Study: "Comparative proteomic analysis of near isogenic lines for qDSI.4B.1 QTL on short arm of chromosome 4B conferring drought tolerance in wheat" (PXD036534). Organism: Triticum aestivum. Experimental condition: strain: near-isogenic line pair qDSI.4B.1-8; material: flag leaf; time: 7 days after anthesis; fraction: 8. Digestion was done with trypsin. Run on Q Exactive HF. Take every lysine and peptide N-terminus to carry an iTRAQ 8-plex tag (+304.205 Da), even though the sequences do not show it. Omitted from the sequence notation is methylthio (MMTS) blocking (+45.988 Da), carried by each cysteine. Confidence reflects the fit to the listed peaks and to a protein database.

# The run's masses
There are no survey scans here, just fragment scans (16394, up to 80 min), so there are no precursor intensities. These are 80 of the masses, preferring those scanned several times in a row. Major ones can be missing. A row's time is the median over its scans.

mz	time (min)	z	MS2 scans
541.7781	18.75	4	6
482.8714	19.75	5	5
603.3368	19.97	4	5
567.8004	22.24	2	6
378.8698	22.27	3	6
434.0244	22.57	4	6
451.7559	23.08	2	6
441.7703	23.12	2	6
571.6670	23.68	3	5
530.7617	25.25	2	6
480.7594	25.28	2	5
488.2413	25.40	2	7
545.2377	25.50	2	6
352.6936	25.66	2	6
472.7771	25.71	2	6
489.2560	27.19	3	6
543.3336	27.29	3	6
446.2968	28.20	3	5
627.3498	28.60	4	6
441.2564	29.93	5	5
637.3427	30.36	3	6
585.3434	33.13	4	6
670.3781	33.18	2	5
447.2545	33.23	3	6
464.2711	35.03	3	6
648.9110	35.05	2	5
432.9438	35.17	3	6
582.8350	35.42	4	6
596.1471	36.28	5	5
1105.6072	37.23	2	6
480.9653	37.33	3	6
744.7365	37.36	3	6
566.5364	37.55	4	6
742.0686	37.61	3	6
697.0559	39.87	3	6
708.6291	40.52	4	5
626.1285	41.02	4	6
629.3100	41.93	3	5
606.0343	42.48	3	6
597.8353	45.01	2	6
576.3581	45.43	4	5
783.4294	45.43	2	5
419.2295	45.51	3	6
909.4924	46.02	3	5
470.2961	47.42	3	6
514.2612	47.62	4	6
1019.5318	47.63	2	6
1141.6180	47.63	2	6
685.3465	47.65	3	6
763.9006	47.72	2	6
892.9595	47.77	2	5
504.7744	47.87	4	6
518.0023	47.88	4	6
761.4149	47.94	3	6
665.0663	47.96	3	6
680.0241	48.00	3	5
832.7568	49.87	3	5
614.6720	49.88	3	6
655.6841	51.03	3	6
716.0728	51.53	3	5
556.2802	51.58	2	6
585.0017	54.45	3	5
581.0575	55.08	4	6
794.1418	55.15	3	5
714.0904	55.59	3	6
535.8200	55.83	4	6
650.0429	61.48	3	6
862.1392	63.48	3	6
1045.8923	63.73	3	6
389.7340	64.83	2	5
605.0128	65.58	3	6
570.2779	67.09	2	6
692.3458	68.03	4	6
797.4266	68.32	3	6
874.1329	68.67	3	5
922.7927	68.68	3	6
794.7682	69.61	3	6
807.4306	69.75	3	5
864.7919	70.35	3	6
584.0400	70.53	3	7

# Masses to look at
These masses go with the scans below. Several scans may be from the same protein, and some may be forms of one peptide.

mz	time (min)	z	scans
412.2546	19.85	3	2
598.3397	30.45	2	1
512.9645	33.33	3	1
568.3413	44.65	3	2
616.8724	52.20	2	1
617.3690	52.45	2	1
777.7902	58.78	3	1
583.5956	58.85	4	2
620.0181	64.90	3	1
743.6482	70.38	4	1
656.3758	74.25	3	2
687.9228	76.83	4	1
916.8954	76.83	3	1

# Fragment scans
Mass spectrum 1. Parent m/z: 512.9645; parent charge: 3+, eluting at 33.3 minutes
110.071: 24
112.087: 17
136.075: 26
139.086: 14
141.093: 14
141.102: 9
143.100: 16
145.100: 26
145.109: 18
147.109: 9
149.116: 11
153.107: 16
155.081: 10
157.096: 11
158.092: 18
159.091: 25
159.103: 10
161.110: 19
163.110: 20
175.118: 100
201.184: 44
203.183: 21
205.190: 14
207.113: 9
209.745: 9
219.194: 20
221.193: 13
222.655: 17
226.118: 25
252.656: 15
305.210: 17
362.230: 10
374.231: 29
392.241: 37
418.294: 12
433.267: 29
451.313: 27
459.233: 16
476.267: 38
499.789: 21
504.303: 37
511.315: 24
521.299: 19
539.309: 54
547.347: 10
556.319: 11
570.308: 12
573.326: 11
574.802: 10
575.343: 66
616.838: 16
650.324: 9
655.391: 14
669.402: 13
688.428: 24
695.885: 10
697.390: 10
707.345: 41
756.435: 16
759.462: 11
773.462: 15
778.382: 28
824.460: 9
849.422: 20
Sequence: SFPQTVELRR, probability 99%
From: 5-methyltetrahydropteroyltriglutamate--homocysteine S-methyltransferase (CFC21_063991, A0A9R1H0S2)
Peak labels:
175.118	y(1)
222.655	y(3)++
773.462	y(6)
499.789	y(8)++
573.326	y(9)++
392.241	b(1)
539.309	b(2)
158.092	y(1)-NH3
556.319	y(4)-NH3
655.391	y(5)-NH3
756.435	y(6)-NH3
521.299	b(2)-H2O
511.315	a(2)
112.087	immonium R-NH3
305.210	intact tag

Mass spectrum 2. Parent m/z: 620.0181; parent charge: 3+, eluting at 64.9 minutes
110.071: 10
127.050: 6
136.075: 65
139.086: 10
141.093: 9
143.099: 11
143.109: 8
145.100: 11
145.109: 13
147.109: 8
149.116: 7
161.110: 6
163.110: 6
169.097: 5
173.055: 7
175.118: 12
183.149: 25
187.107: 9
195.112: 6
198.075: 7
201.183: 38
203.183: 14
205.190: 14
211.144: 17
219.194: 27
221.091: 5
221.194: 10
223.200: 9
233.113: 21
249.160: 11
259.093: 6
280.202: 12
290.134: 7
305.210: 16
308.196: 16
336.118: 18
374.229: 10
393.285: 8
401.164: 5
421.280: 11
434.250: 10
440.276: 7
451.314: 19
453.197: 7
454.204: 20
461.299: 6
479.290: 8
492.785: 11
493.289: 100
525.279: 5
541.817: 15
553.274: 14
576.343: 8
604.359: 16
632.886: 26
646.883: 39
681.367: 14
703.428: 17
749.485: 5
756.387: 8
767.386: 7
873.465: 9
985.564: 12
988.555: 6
Sequence: CVKPPIIYGDV, probability 99%
From: 5-methyltetrahydropteroyltriglutamate--homocysteine S-methyltransferase (CFC21_063991, A0A9R1H0S2)
Peak labels:
233.113	y(2)
290.134	y(3)
453.197	y(4)
873.465	y(8)
454.204	b(1)
553.274	b(2)
985.564	b(3)
493.289	b(3)++
541.817	b(4)++
646.883	b(6)++
703.428	b(7)++
525.279	a(2)
308.196	PPI internal
336.118	YGD internal
421.280	PPII internal
136.075	immonium Y
305.210	intact tag

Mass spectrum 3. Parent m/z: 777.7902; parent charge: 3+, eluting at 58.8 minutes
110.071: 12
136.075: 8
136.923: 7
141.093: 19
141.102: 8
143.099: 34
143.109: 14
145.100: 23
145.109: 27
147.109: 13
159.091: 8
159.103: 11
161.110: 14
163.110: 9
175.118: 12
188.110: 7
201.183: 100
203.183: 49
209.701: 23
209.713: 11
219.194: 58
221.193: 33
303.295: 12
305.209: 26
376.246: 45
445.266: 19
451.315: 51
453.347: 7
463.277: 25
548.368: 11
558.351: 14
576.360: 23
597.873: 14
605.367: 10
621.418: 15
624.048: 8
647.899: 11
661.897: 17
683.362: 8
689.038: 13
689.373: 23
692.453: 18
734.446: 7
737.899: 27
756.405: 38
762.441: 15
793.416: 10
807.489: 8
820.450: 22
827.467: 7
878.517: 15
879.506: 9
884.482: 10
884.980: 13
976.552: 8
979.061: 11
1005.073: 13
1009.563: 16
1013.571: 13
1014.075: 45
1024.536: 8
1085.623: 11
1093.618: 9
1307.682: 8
Sequence: ASIWKQMADAGIK, probability 99%
From: 5-methyltetrahydropteroyltriglutamate--homocysteine S-methyltransferase (CFC21_063991, A0A9R1H0S2)
Peak labels:
451.315	y(1)
621.418	y(3)
692.453	y(4)
807.489	y(5)
878.517	y(6)
1009.563	y(7)
376.246	b(1)
463.277	b(2)
576.360	b(3)
762.441	b(4)
597.873	b(5)++
661.897	b(6)++
820.450	b(9)++
884.482	b(11)++
445.266	b(2)-H2O
558.351	b(3)-H2O
548.368	a(3)
734.446	a(4)
159.091	immonium W
305.209	intact tag
884.980	b(11)++ isotope

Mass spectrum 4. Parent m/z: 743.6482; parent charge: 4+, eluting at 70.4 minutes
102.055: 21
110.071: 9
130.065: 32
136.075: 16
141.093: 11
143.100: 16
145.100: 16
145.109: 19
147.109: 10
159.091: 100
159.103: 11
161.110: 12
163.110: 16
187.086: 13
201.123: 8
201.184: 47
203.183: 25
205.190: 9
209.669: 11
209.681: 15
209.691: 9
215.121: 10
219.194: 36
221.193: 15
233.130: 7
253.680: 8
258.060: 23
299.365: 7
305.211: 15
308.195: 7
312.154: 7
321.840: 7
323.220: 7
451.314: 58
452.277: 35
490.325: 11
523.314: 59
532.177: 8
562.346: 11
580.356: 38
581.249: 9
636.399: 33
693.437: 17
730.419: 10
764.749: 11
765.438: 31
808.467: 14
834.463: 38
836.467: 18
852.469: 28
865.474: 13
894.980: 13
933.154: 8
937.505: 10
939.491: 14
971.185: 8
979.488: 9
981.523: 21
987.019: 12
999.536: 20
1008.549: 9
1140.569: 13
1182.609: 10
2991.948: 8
Sequence: FALESFWDGKSSAEDLEK, probability 99%
From: 5-methyltetrahydropteroyltriglutamate--homocysteine S-methyltransferase (CFC21_063991, A0A9R1H0S2)
Peak labels:
451.314	y(1)
580.356	y(2)
693.437	y(3)
808.467	y(4)
937.505	y(5)
1008.549	y(6)
1182.609	y(8)
836.467	y(10)++
987.019	y(12)++
452.277	b(1)
523.314	b(2)
636.399	b(3)
765.438	b(4)
852.469	b(5)
999.536	b(6)
562.346	y(2)-H2O
834.463	b(5)-H2O
981.523	b(6)-H2O
490.325	GK internal
102.055	immonium E
159.091	immonium W
305.211	intact tag

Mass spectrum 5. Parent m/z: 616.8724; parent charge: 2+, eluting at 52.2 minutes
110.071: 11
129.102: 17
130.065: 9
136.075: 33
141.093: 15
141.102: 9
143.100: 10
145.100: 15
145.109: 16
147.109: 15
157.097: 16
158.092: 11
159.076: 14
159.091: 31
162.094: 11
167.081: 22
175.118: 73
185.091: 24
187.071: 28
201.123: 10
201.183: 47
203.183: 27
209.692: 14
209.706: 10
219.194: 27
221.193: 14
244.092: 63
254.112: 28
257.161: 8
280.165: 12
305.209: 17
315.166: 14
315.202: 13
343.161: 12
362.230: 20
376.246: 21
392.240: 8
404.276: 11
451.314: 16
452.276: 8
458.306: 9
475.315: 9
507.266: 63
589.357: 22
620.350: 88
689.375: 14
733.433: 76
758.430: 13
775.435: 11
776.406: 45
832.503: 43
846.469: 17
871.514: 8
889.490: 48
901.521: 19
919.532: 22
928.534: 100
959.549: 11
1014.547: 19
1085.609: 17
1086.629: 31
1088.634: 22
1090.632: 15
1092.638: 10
Sequence: GINWALVR, probability 99%
From: non-specific serine/threonine protein kinase (LOC123120571, A0A3B6MR14)
Peak labels:
175.118	y(1)
458.306	y(4)
758.430	y(6)
871.514	y(7)
362.230	b(1)
475.315	b(2)
589.357	b(3)
775.435	b(4)
846.469	b(5)
959.549	b(6)
158.092	y(1)-NH3
257.161	y(2)-NH3
159.091	immonium W
305.209	intact tag

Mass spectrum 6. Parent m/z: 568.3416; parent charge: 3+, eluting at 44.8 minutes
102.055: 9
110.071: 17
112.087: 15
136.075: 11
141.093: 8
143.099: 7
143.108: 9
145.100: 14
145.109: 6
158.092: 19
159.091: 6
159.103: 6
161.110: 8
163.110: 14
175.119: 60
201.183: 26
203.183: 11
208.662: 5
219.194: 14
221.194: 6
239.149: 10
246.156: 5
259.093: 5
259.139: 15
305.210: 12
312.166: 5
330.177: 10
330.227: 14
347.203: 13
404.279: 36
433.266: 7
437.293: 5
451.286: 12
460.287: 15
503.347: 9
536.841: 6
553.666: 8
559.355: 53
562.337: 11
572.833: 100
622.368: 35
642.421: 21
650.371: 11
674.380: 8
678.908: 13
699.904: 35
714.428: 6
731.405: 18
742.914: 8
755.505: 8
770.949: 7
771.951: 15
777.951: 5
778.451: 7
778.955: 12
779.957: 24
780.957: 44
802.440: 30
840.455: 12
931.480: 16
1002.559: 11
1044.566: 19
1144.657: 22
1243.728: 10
Sequence: VVRLEAGDVIATR, probability 99%
From: Cupin type-1 domain-containing protein (LOC123113028, A0A3B6LS14)
Peak labels:
175.119	y(1)
347.203	y(3)
460.287	y(4)
559.355	y(5)
674.380	y(6)
731.405	y(7)
802.440	y(8)
931.480	y(9)
1044.566	y(10)
650.371	y(12)++
404.279	b(1)
503.347	b(2)
330.227	b(3)++
1144.657	b(8)
572.833	b(8)++
1243.728	b(9)
622.368	b(9)++
678.908	b(10)++
714.428	b(11)++
158.092	y(1)-NH3
259.139	y(2)-NH3
330.177	y(3)-NH3
642.421	b(3)-NH3
755.505	b(4)-NH3
562.337	p-H2O+++
102.055	immonium E
112.087	immonium R-NH3
305.210	intact tag

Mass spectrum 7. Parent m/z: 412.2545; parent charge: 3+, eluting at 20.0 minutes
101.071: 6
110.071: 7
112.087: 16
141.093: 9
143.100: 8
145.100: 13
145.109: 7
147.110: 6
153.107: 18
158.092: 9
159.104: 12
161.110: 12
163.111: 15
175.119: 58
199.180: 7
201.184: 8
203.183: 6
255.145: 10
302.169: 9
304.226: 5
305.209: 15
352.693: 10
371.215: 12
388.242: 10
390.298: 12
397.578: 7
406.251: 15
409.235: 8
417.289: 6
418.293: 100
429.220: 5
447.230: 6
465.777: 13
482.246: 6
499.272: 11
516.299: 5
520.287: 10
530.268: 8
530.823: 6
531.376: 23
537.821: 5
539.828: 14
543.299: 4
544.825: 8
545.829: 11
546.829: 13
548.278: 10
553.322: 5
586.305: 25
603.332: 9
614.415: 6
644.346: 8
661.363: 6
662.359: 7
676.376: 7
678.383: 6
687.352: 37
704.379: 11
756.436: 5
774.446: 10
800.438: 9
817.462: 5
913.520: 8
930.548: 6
Sequence: LITSQGRR, probability 99%
From: 40S ribosomal protein S19 (LOC123103374, A0A3B6KHQ4)
Peak labels:
175.119	y(1)
388.242	y(3)
516.299	y(4)
603.332	y(5)
302.169	y(5)++
704.379	y(6)
352.693	y(6)++
817.462	y(7)
409.235	y(7)++
418.293	b(1)
531.376	b(2)
530.823	b(7)++
158.092	y(1)-NH3
371.215	y(3)-NH3
499.272	y(4)-NH3
586.305	y(5)-NH3
687.352	y(6)-NH3
800.438	y(7)-NH3
614.415	b(3)-H2O
390.298	a(1)
406.251	p-H2O+++
429.220	SQGR internal
101.071	immonium Q
112.087	immonium R-NH3

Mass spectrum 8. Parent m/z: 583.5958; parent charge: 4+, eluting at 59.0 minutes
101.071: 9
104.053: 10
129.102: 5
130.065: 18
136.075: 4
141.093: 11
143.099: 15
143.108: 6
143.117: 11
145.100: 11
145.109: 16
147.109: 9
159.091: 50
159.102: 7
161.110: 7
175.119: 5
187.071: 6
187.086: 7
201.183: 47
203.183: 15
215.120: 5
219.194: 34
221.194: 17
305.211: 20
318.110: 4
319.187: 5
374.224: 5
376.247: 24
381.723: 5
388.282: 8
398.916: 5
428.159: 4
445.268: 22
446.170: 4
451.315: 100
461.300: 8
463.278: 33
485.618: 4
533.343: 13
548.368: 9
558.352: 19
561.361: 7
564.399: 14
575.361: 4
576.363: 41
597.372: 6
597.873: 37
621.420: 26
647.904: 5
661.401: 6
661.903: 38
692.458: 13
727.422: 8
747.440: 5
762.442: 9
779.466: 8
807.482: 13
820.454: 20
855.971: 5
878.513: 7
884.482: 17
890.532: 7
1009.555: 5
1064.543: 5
Same neutral mass as scan 3, in a different charge state and at about the same time. The peaks in common include that scan's b(9)++, b(11)++, y(1), y(3), y(4), y(5), y(6) and y(7).
Sequence: ASIWKQMADAGIK, probability 99%
From: 5-methyltetrahydropteroyltriglutamate--homocysteine S-methyltransferase (CFC21_063991, A0A9R1H0S2)
Peak labels:
451.315	y(1)
564.399	y(2)
621.420	y(3)
692.458	y(4)
807.482	y(5)
878.513	y(6)
1009.555	y(7)
376.247	b(1)
463.278	b(2)
576.363	b(3)
762.442	b(4)
597.873	b(5)++
661.903	b(6)++
727.422	b(7)++
820.454	b(9)++
855.971	b(10)++
884.482	b(11)++
445.268	b(2)-H2O
558.352	b(3)-H2O
548.368	a(3)
187.071	AD internal
318.110	MAD internal
446.170	QMAD internal
561.361	KQ internal
747.440	WKQ internal
101.071	immonium Q
104.053	immonium M
159.091	immonium W
305.211	intact tag

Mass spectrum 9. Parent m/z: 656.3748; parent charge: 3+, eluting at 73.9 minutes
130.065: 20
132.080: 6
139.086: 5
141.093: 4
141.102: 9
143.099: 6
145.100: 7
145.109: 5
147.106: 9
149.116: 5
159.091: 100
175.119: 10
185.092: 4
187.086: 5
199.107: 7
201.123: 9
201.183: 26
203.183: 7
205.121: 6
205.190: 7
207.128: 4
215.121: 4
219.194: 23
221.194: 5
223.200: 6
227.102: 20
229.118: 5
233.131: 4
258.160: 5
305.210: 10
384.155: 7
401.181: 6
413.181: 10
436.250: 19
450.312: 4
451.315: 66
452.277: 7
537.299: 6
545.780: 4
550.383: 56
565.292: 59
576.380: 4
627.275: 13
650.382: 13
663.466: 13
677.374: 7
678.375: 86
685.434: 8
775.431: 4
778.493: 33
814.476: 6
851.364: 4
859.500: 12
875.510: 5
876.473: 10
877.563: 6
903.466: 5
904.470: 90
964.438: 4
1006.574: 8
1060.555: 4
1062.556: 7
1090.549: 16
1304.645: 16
Sequence: MELPEWVDIVK, probability 99%
From: 40S ribosomal protein S19 (LOC123103374, A0A3B6KHQ4)
Peak labels:
451.315	y(1)
550.383	y(2)
663.466	y(3)
778.493	y(4)
877.563	y(5)
436.250	b(1)
565.292	b(2)
678.375	b(3)
775.431	b(4)
904.470	b(5)
1090.549	b(6)
1304.645	b(8)
537.299	a(2)
876.473	a(5)
1062.556	a(6)
199.107	PE-CO internal
201.123	DI-CO internal
227.102	PE internal
229.118	DI internal
401.181	WVD internal
413.181	PEW internal
627.275	PEWVD internal
159.091	immonium W
305.210	intact tag

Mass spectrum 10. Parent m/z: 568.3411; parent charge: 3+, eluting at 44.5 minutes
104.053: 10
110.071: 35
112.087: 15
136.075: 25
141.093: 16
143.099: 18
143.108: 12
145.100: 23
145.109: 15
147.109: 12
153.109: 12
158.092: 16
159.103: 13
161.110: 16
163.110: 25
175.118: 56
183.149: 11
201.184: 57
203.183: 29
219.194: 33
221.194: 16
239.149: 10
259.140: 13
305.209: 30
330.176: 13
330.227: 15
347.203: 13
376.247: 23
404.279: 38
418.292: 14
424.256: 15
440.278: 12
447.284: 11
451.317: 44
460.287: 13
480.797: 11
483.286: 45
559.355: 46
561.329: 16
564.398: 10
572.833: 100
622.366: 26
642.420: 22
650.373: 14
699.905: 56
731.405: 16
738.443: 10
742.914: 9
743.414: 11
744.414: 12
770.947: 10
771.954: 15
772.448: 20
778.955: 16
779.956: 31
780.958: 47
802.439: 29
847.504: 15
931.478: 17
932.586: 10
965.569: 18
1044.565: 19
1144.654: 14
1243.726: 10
Same precursor as scan 6 and at about the same time. Shared peaks include scan 6's y(3), y(4), y(5), y(7), y(8), y(9), y(10) and y(12)++.
Sequence: VVRLEAGDVIATR, probability 99%
From: Cupin type-1 domain-containing protein (LOC123113028, A0A3B6LS14)
Peak labels:
175.118	y(1)
347.203	y(3)
460.287	y(4)
559.355	y(5)
731.405	y(7)
802.439	y(8)
931.478	y(9)
1044.565	y(10)
650.373	y(12)++
404.279	b(1)
330.227	b(3)++
1144.654	b(8)
572.833	b(8)++
1243.726	b(9)
622.366	b(9)++
158.092	y(1)-NH3
259.140	y(2)-NH3
330.176	y(3)-NH3
642.420	b(3)-NH3
112.087	immonium R-NH3
305.209	intact tag

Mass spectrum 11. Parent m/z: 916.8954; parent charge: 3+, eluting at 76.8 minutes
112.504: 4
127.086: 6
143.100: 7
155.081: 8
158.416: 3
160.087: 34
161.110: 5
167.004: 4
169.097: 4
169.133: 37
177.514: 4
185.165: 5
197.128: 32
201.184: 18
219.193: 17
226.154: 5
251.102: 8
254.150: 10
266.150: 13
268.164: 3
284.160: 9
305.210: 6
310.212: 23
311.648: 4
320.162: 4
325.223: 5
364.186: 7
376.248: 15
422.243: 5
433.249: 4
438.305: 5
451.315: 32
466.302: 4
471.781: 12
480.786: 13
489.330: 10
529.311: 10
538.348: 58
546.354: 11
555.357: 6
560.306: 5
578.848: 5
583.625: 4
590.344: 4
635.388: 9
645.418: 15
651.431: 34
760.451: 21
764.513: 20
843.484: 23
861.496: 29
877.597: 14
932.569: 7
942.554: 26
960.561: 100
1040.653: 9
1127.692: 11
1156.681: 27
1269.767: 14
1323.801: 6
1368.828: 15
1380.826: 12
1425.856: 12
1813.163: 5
Sequence: ALGVDTVPVLVGPVSYLLLSK, probability 99%
From: 5-methyltetrahydropteroyltriglutamate--homocysteine S-methyltransferase (CFC21_063991, A0A9R1H0S2)
Peak labels:
451.315	y(1)
538.348	y(2)
651.431	y(3)
764.513	y(4)
877.597	y(5)
1040.653	y(6)
1127.692	y(7)
1323.801	y(9)
1380.826	y(10)
376.248	b(1)
489.330	b(2)
546.354	b(3)
645.418	b(4)
760.451	b(5)
861.496	b(6)
960.561	b(7)
1156.681	b(9)
1269.767	b(10)
1368.828	b(11)
1425.856	b(12)
843.484	b(6)-H2O
942.554	b(7)-H2O
932.569	a(7)
127.086	GP-CO internal
155.081	GP internal
169.133	VP-CO internal
197.128	VP internal
251.102	SY internal
254.150	VGP internal
266.150	PVS-H2O internal
284.160	PVS internal
310.212	PVL internal
364.186	SYL internal
466.302	PVLVG internal
560.306	PVSYL internal
305.210	intact tag

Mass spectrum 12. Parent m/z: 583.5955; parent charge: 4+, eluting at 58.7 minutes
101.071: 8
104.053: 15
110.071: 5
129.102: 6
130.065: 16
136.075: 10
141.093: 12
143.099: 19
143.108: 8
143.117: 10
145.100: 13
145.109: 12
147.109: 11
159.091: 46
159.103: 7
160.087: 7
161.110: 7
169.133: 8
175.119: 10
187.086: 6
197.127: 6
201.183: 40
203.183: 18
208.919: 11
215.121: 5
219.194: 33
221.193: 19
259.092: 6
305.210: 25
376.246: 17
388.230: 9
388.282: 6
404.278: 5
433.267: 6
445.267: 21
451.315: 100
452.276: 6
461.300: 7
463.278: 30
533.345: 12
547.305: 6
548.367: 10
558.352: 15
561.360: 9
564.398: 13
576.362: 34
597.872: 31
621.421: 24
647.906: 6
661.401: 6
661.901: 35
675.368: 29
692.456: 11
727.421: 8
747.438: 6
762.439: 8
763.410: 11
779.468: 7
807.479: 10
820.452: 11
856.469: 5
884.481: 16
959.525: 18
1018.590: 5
Same precursor as scan 8 and at about the same time. The peaks in common include scan 8's b(7)++, b(9)++, b(11)++, y(1), y(2), y(3), y(4) and y(5).
Sequence: ASIWKQMADAGIK, probability 99%
From: 5-methyltetrahydropteroyltriglutamate--homocysteine S-methyltransferase (CFC21_063991, A0A9R1H0S2)
Peak labels:
451.315	y(1)
564.398	y(2)
621.421	y(3)
692.456	y(4)
807.479	y(5)
376.246	b(1)
463.278	b(2)
576.362	b(3)
762.439	b(4)
597.872	b(5)++
661.901	b(6)++
727.421	b(7)++
820.452	b(9)++
884.481	b(11)++
445.267	b(2)-H2O
558.352	b(3)-H2O
548.367	a(3)
561.360	KQ internal
747.438	WKQ internal
101.071	immonium Q
104.053	immonium M
159.091	immonium W
305.210	intact tag

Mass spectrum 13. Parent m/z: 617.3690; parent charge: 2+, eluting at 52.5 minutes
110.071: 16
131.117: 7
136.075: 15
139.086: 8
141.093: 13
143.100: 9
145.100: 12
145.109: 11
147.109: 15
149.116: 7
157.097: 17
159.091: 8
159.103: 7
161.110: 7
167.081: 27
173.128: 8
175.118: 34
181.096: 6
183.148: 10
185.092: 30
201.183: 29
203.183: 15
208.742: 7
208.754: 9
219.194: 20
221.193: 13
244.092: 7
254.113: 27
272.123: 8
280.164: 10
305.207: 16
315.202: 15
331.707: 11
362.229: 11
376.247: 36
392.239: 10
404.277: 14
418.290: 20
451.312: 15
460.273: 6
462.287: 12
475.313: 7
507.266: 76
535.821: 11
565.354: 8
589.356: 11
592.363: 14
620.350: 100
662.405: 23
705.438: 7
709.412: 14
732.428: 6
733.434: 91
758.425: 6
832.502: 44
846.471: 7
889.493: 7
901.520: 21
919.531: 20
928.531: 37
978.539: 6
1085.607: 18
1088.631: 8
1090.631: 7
Sequence: GINWALVR with an M+1 precursor, probability 45%; alternatively LGGGGVSRAR, probability 10%
From: non-specific serine/threonine protein kinase (LOC123120571, A0A3B6MR14), if the peptide is right
Peak labels for the first candidate:
175.118	y(1)
758.425	y(6)
362.229	b(1)
475.313	b(2)
589.356	b(3)
846.471	b(5)
159.091	immonium W

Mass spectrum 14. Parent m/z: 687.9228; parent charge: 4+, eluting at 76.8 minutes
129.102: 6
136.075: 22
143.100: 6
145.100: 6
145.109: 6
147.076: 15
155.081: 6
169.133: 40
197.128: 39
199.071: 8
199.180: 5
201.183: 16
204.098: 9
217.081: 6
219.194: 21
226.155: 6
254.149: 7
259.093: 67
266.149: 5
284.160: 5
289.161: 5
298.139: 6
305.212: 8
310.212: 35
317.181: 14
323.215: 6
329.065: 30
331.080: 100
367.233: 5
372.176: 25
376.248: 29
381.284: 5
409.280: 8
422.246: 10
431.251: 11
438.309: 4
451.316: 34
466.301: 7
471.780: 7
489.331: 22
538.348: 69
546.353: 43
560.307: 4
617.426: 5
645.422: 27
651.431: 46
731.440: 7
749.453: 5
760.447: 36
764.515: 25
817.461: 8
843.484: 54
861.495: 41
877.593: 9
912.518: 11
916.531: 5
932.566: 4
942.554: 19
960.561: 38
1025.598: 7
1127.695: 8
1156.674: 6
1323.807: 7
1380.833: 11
The same neutral mass as scan 11, at another charge and at about the same time. Shared peaks include scan 11's y(1), y(2), y(3), y(4), y(5), y(7), y(9) and y(10).
Sequence: ALGVDTVPVLVGPVSYLLLSK, probability 99%
From: 5-methyltetrahydropteroyltriglutamate--homocysteine S-methyltransferase (CFC21_063991, A0A9R1H0S2)
Peak labels:
451.316	y(1)
538.348	y(2)
651.431	y(3)
764.515	y(4)
877.593	y(5)
1127.695	y(7)
1323.807	y(9)
1380.833	y(10)
376.248	b(1)
489.331	b(2)
546.353	b(3)
645.422	b(4)
760.447	b(5)
861.495	b(6)
960.561	b(7)
1156.674	b(9)
843.484	b(6)-H2O
942.554	b(7)-H2O
617.426	a(4)
932.566	a(7)
155.081	GP internal
169.133	VP-CO internal
197.128	VP internal
199.071	DT-H2O internal
217.081	DT internal
254.149	VGP internal
266.149	PVS-H2O internal
284.160	PVS internal
310.212	PVL internal
367.233	LVGP internal
409.280	VPVL internal
466.301	PVLVG internal
560.307	PVSYL internal
136.075	immonium Y
305.212	intact tag

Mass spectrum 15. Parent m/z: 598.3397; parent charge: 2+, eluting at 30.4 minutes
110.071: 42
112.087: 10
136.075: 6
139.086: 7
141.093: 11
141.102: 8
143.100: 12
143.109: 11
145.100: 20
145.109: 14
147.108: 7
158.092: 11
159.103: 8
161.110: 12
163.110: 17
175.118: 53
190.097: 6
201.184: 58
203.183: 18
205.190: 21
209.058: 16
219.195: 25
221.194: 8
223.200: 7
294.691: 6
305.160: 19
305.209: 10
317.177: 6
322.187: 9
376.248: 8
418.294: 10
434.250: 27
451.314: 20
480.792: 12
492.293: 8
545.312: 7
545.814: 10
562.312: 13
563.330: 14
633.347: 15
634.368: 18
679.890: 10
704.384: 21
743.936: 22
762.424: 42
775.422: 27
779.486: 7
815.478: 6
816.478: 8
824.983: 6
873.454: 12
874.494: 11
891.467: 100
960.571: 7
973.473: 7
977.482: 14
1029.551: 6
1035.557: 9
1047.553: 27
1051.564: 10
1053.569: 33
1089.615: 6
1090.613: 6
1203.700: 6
Sequence: EQAAAVFR, probability 99%
From: Cupin type-1 domain-containing protein (LOC123113028, A0A3B6LS14)
Peak labels:
175.118	y(1)
322.187	y(2)
492.293	y(4)
563.330	y(5)
634.368	y(6)
762.424	y(7)
434.250	b(1)
562.312	b(2)
633.347	b(3)
704.384	b(4)
775.422	b(5)
874.494	b(6)
158.092	y(1)-NH3
305.160	y(2)-NH3
112.087	immonium R-NH3
305.209	intact tag

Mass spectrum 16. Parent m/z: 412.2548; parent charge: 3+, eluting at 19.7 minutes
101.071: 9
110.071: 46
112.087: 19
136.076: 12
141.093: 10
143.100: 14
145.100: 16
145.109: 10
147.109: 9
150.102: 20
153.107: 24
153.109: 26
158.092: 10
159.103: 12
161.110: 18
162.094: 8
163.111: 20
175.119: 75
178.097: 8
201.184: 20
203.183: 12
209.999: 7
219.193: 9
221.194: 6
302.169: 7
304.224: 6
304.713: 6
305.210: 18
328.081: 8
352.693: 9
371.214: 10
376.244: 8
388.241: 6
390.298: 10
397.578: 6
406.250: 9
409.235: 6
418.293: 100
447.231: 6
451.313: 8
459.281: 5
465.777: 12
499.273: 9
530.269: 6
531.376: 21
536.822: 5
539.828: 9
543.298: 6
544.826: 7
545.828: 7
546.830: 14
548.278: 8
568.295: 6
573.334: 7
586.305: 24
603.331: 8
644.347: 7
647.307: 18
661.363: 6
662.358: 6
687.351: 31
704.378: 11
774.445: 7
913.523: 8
The same precursor as scan 7 and at about the same time. The peaks in common include that scan's b(2), y(1), y(3), y(5), y(5)++, y(6), y(6)++ and y(7)++.
Sequence: LITSQGRR, probability 99%
From: 40S ribosomal protein S19 (LOC123103374, A0A3B6KHQ4)
Peak labels:
175.119	y(1)
388.241	y(3)
603.331	y(5)
302.169	y(5)++
704.378	y(6)
352.693	y(6)++
409.235	y(7)++
418.293	b(1)
531.376	b(2)
158.092	y(1)-NH3
371.214	y(3)-NH3
499.273	y(4)-NH3
586.305	y(5)-NH3
687.351	y(6)-NH3
390.298	a(1)
406.250	p-H2O+++
101.071	immonium Q
112.087	immonium R-NH3
305.210	intact tag

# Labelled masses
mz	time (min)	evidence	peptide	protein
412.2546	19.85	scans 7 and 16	LITSQGRR	40S ribosomal protein S19 (A0A3B6KHQ4)
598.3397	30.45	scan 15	EQAAAVFR	Cupin type-1 domain-containing protein (A0A3B6LS14)
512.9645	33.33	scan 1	SFPQTVELRR	5-methyltetrahydropteroyltriglutamate--homocysteine S-methyltransferase (A0A9R1H0S2)
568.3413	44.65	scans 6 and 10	VVRLEAGDVIATR	Cupin type-1 domain-containing protein (A0A3B6LS14)
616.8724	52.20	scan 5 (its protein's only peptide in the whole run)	GINWALVR	non-specific serine/threonine protein kinase (A0A3B6MR14) (rests on one peptide)
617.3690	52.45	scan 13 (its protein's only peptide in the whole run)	GINWALVR with an M+1 precursor (only a guess)	non-specific serine/threonine protein kinase (A0A3B6MR14), if the peptide is right (rests on one peptide)
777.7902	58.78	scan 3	ASIWKQMADAGIK	5-methyltetrahydropteroyltriglutamate--homocysteine S-methyltransferase (A0A9R1H0S2)
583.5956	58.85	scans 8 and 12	ASIWKQMADAGIK	5-methyltetrahydropteroyltriglutamate--homocysteine S-methyltransferase (A0A9R1H0S2)
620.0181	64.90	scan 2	CVKPPIIYGDV	5-methyltetrahydropteroyltriglutamate--homocysteine S-methyltransferase (A0A9R1H0S2)
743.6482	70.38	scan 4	FALESFWDGKSSAEDLEK	5-methyltetrahydropteroyltriglutamate--homocysteine S-methyltransferase (A0A9R1H0S2)
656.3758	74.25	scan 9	MELPEWVDIVK	40S ribosomal protein S19 (A0A3B6KHQ4)
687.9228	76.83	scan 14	ALGVDTVPVLVGPVSYLLLSK	5-methyltetrahydropteroyltriglutamate--homocysteine S-methyltransferase (A0A9R1H0S2)
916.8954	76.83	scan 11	ALGVDTVPVLVGPVSYLLLSK	5-methyltetrahydropteroyltriglutamate--homocysteine S-methyltransferase (A0A9R1H0S2)

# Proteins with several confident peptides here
- Scans 1, 2, 3, 4, 8, 11, 12 and 14: 5 peptides of 5-methyltetrahydropteroyltriglutamate--homocysteine S-methyltransferase (CFC21_063991, A0A9R1H0S2). These scans cover residues 61-78, 85-97, 188-208, 481-490 and 564-574 of its 807 residues.
- Scans 6, 10 and 15: 2 peptides of Cupin type-1 domain-containing protein (LOC123113028, A0A3B6LS14). These scans cover residues 90-102 and 167-174 of its 358 residues.
- Scans 7, 9 and 16: 2 peptides of 40S ribosomal protein S19 (LOC123103374, A0A3B6KHQ4). These scans cover residues 51-61 and 145-152 of its 165 residues.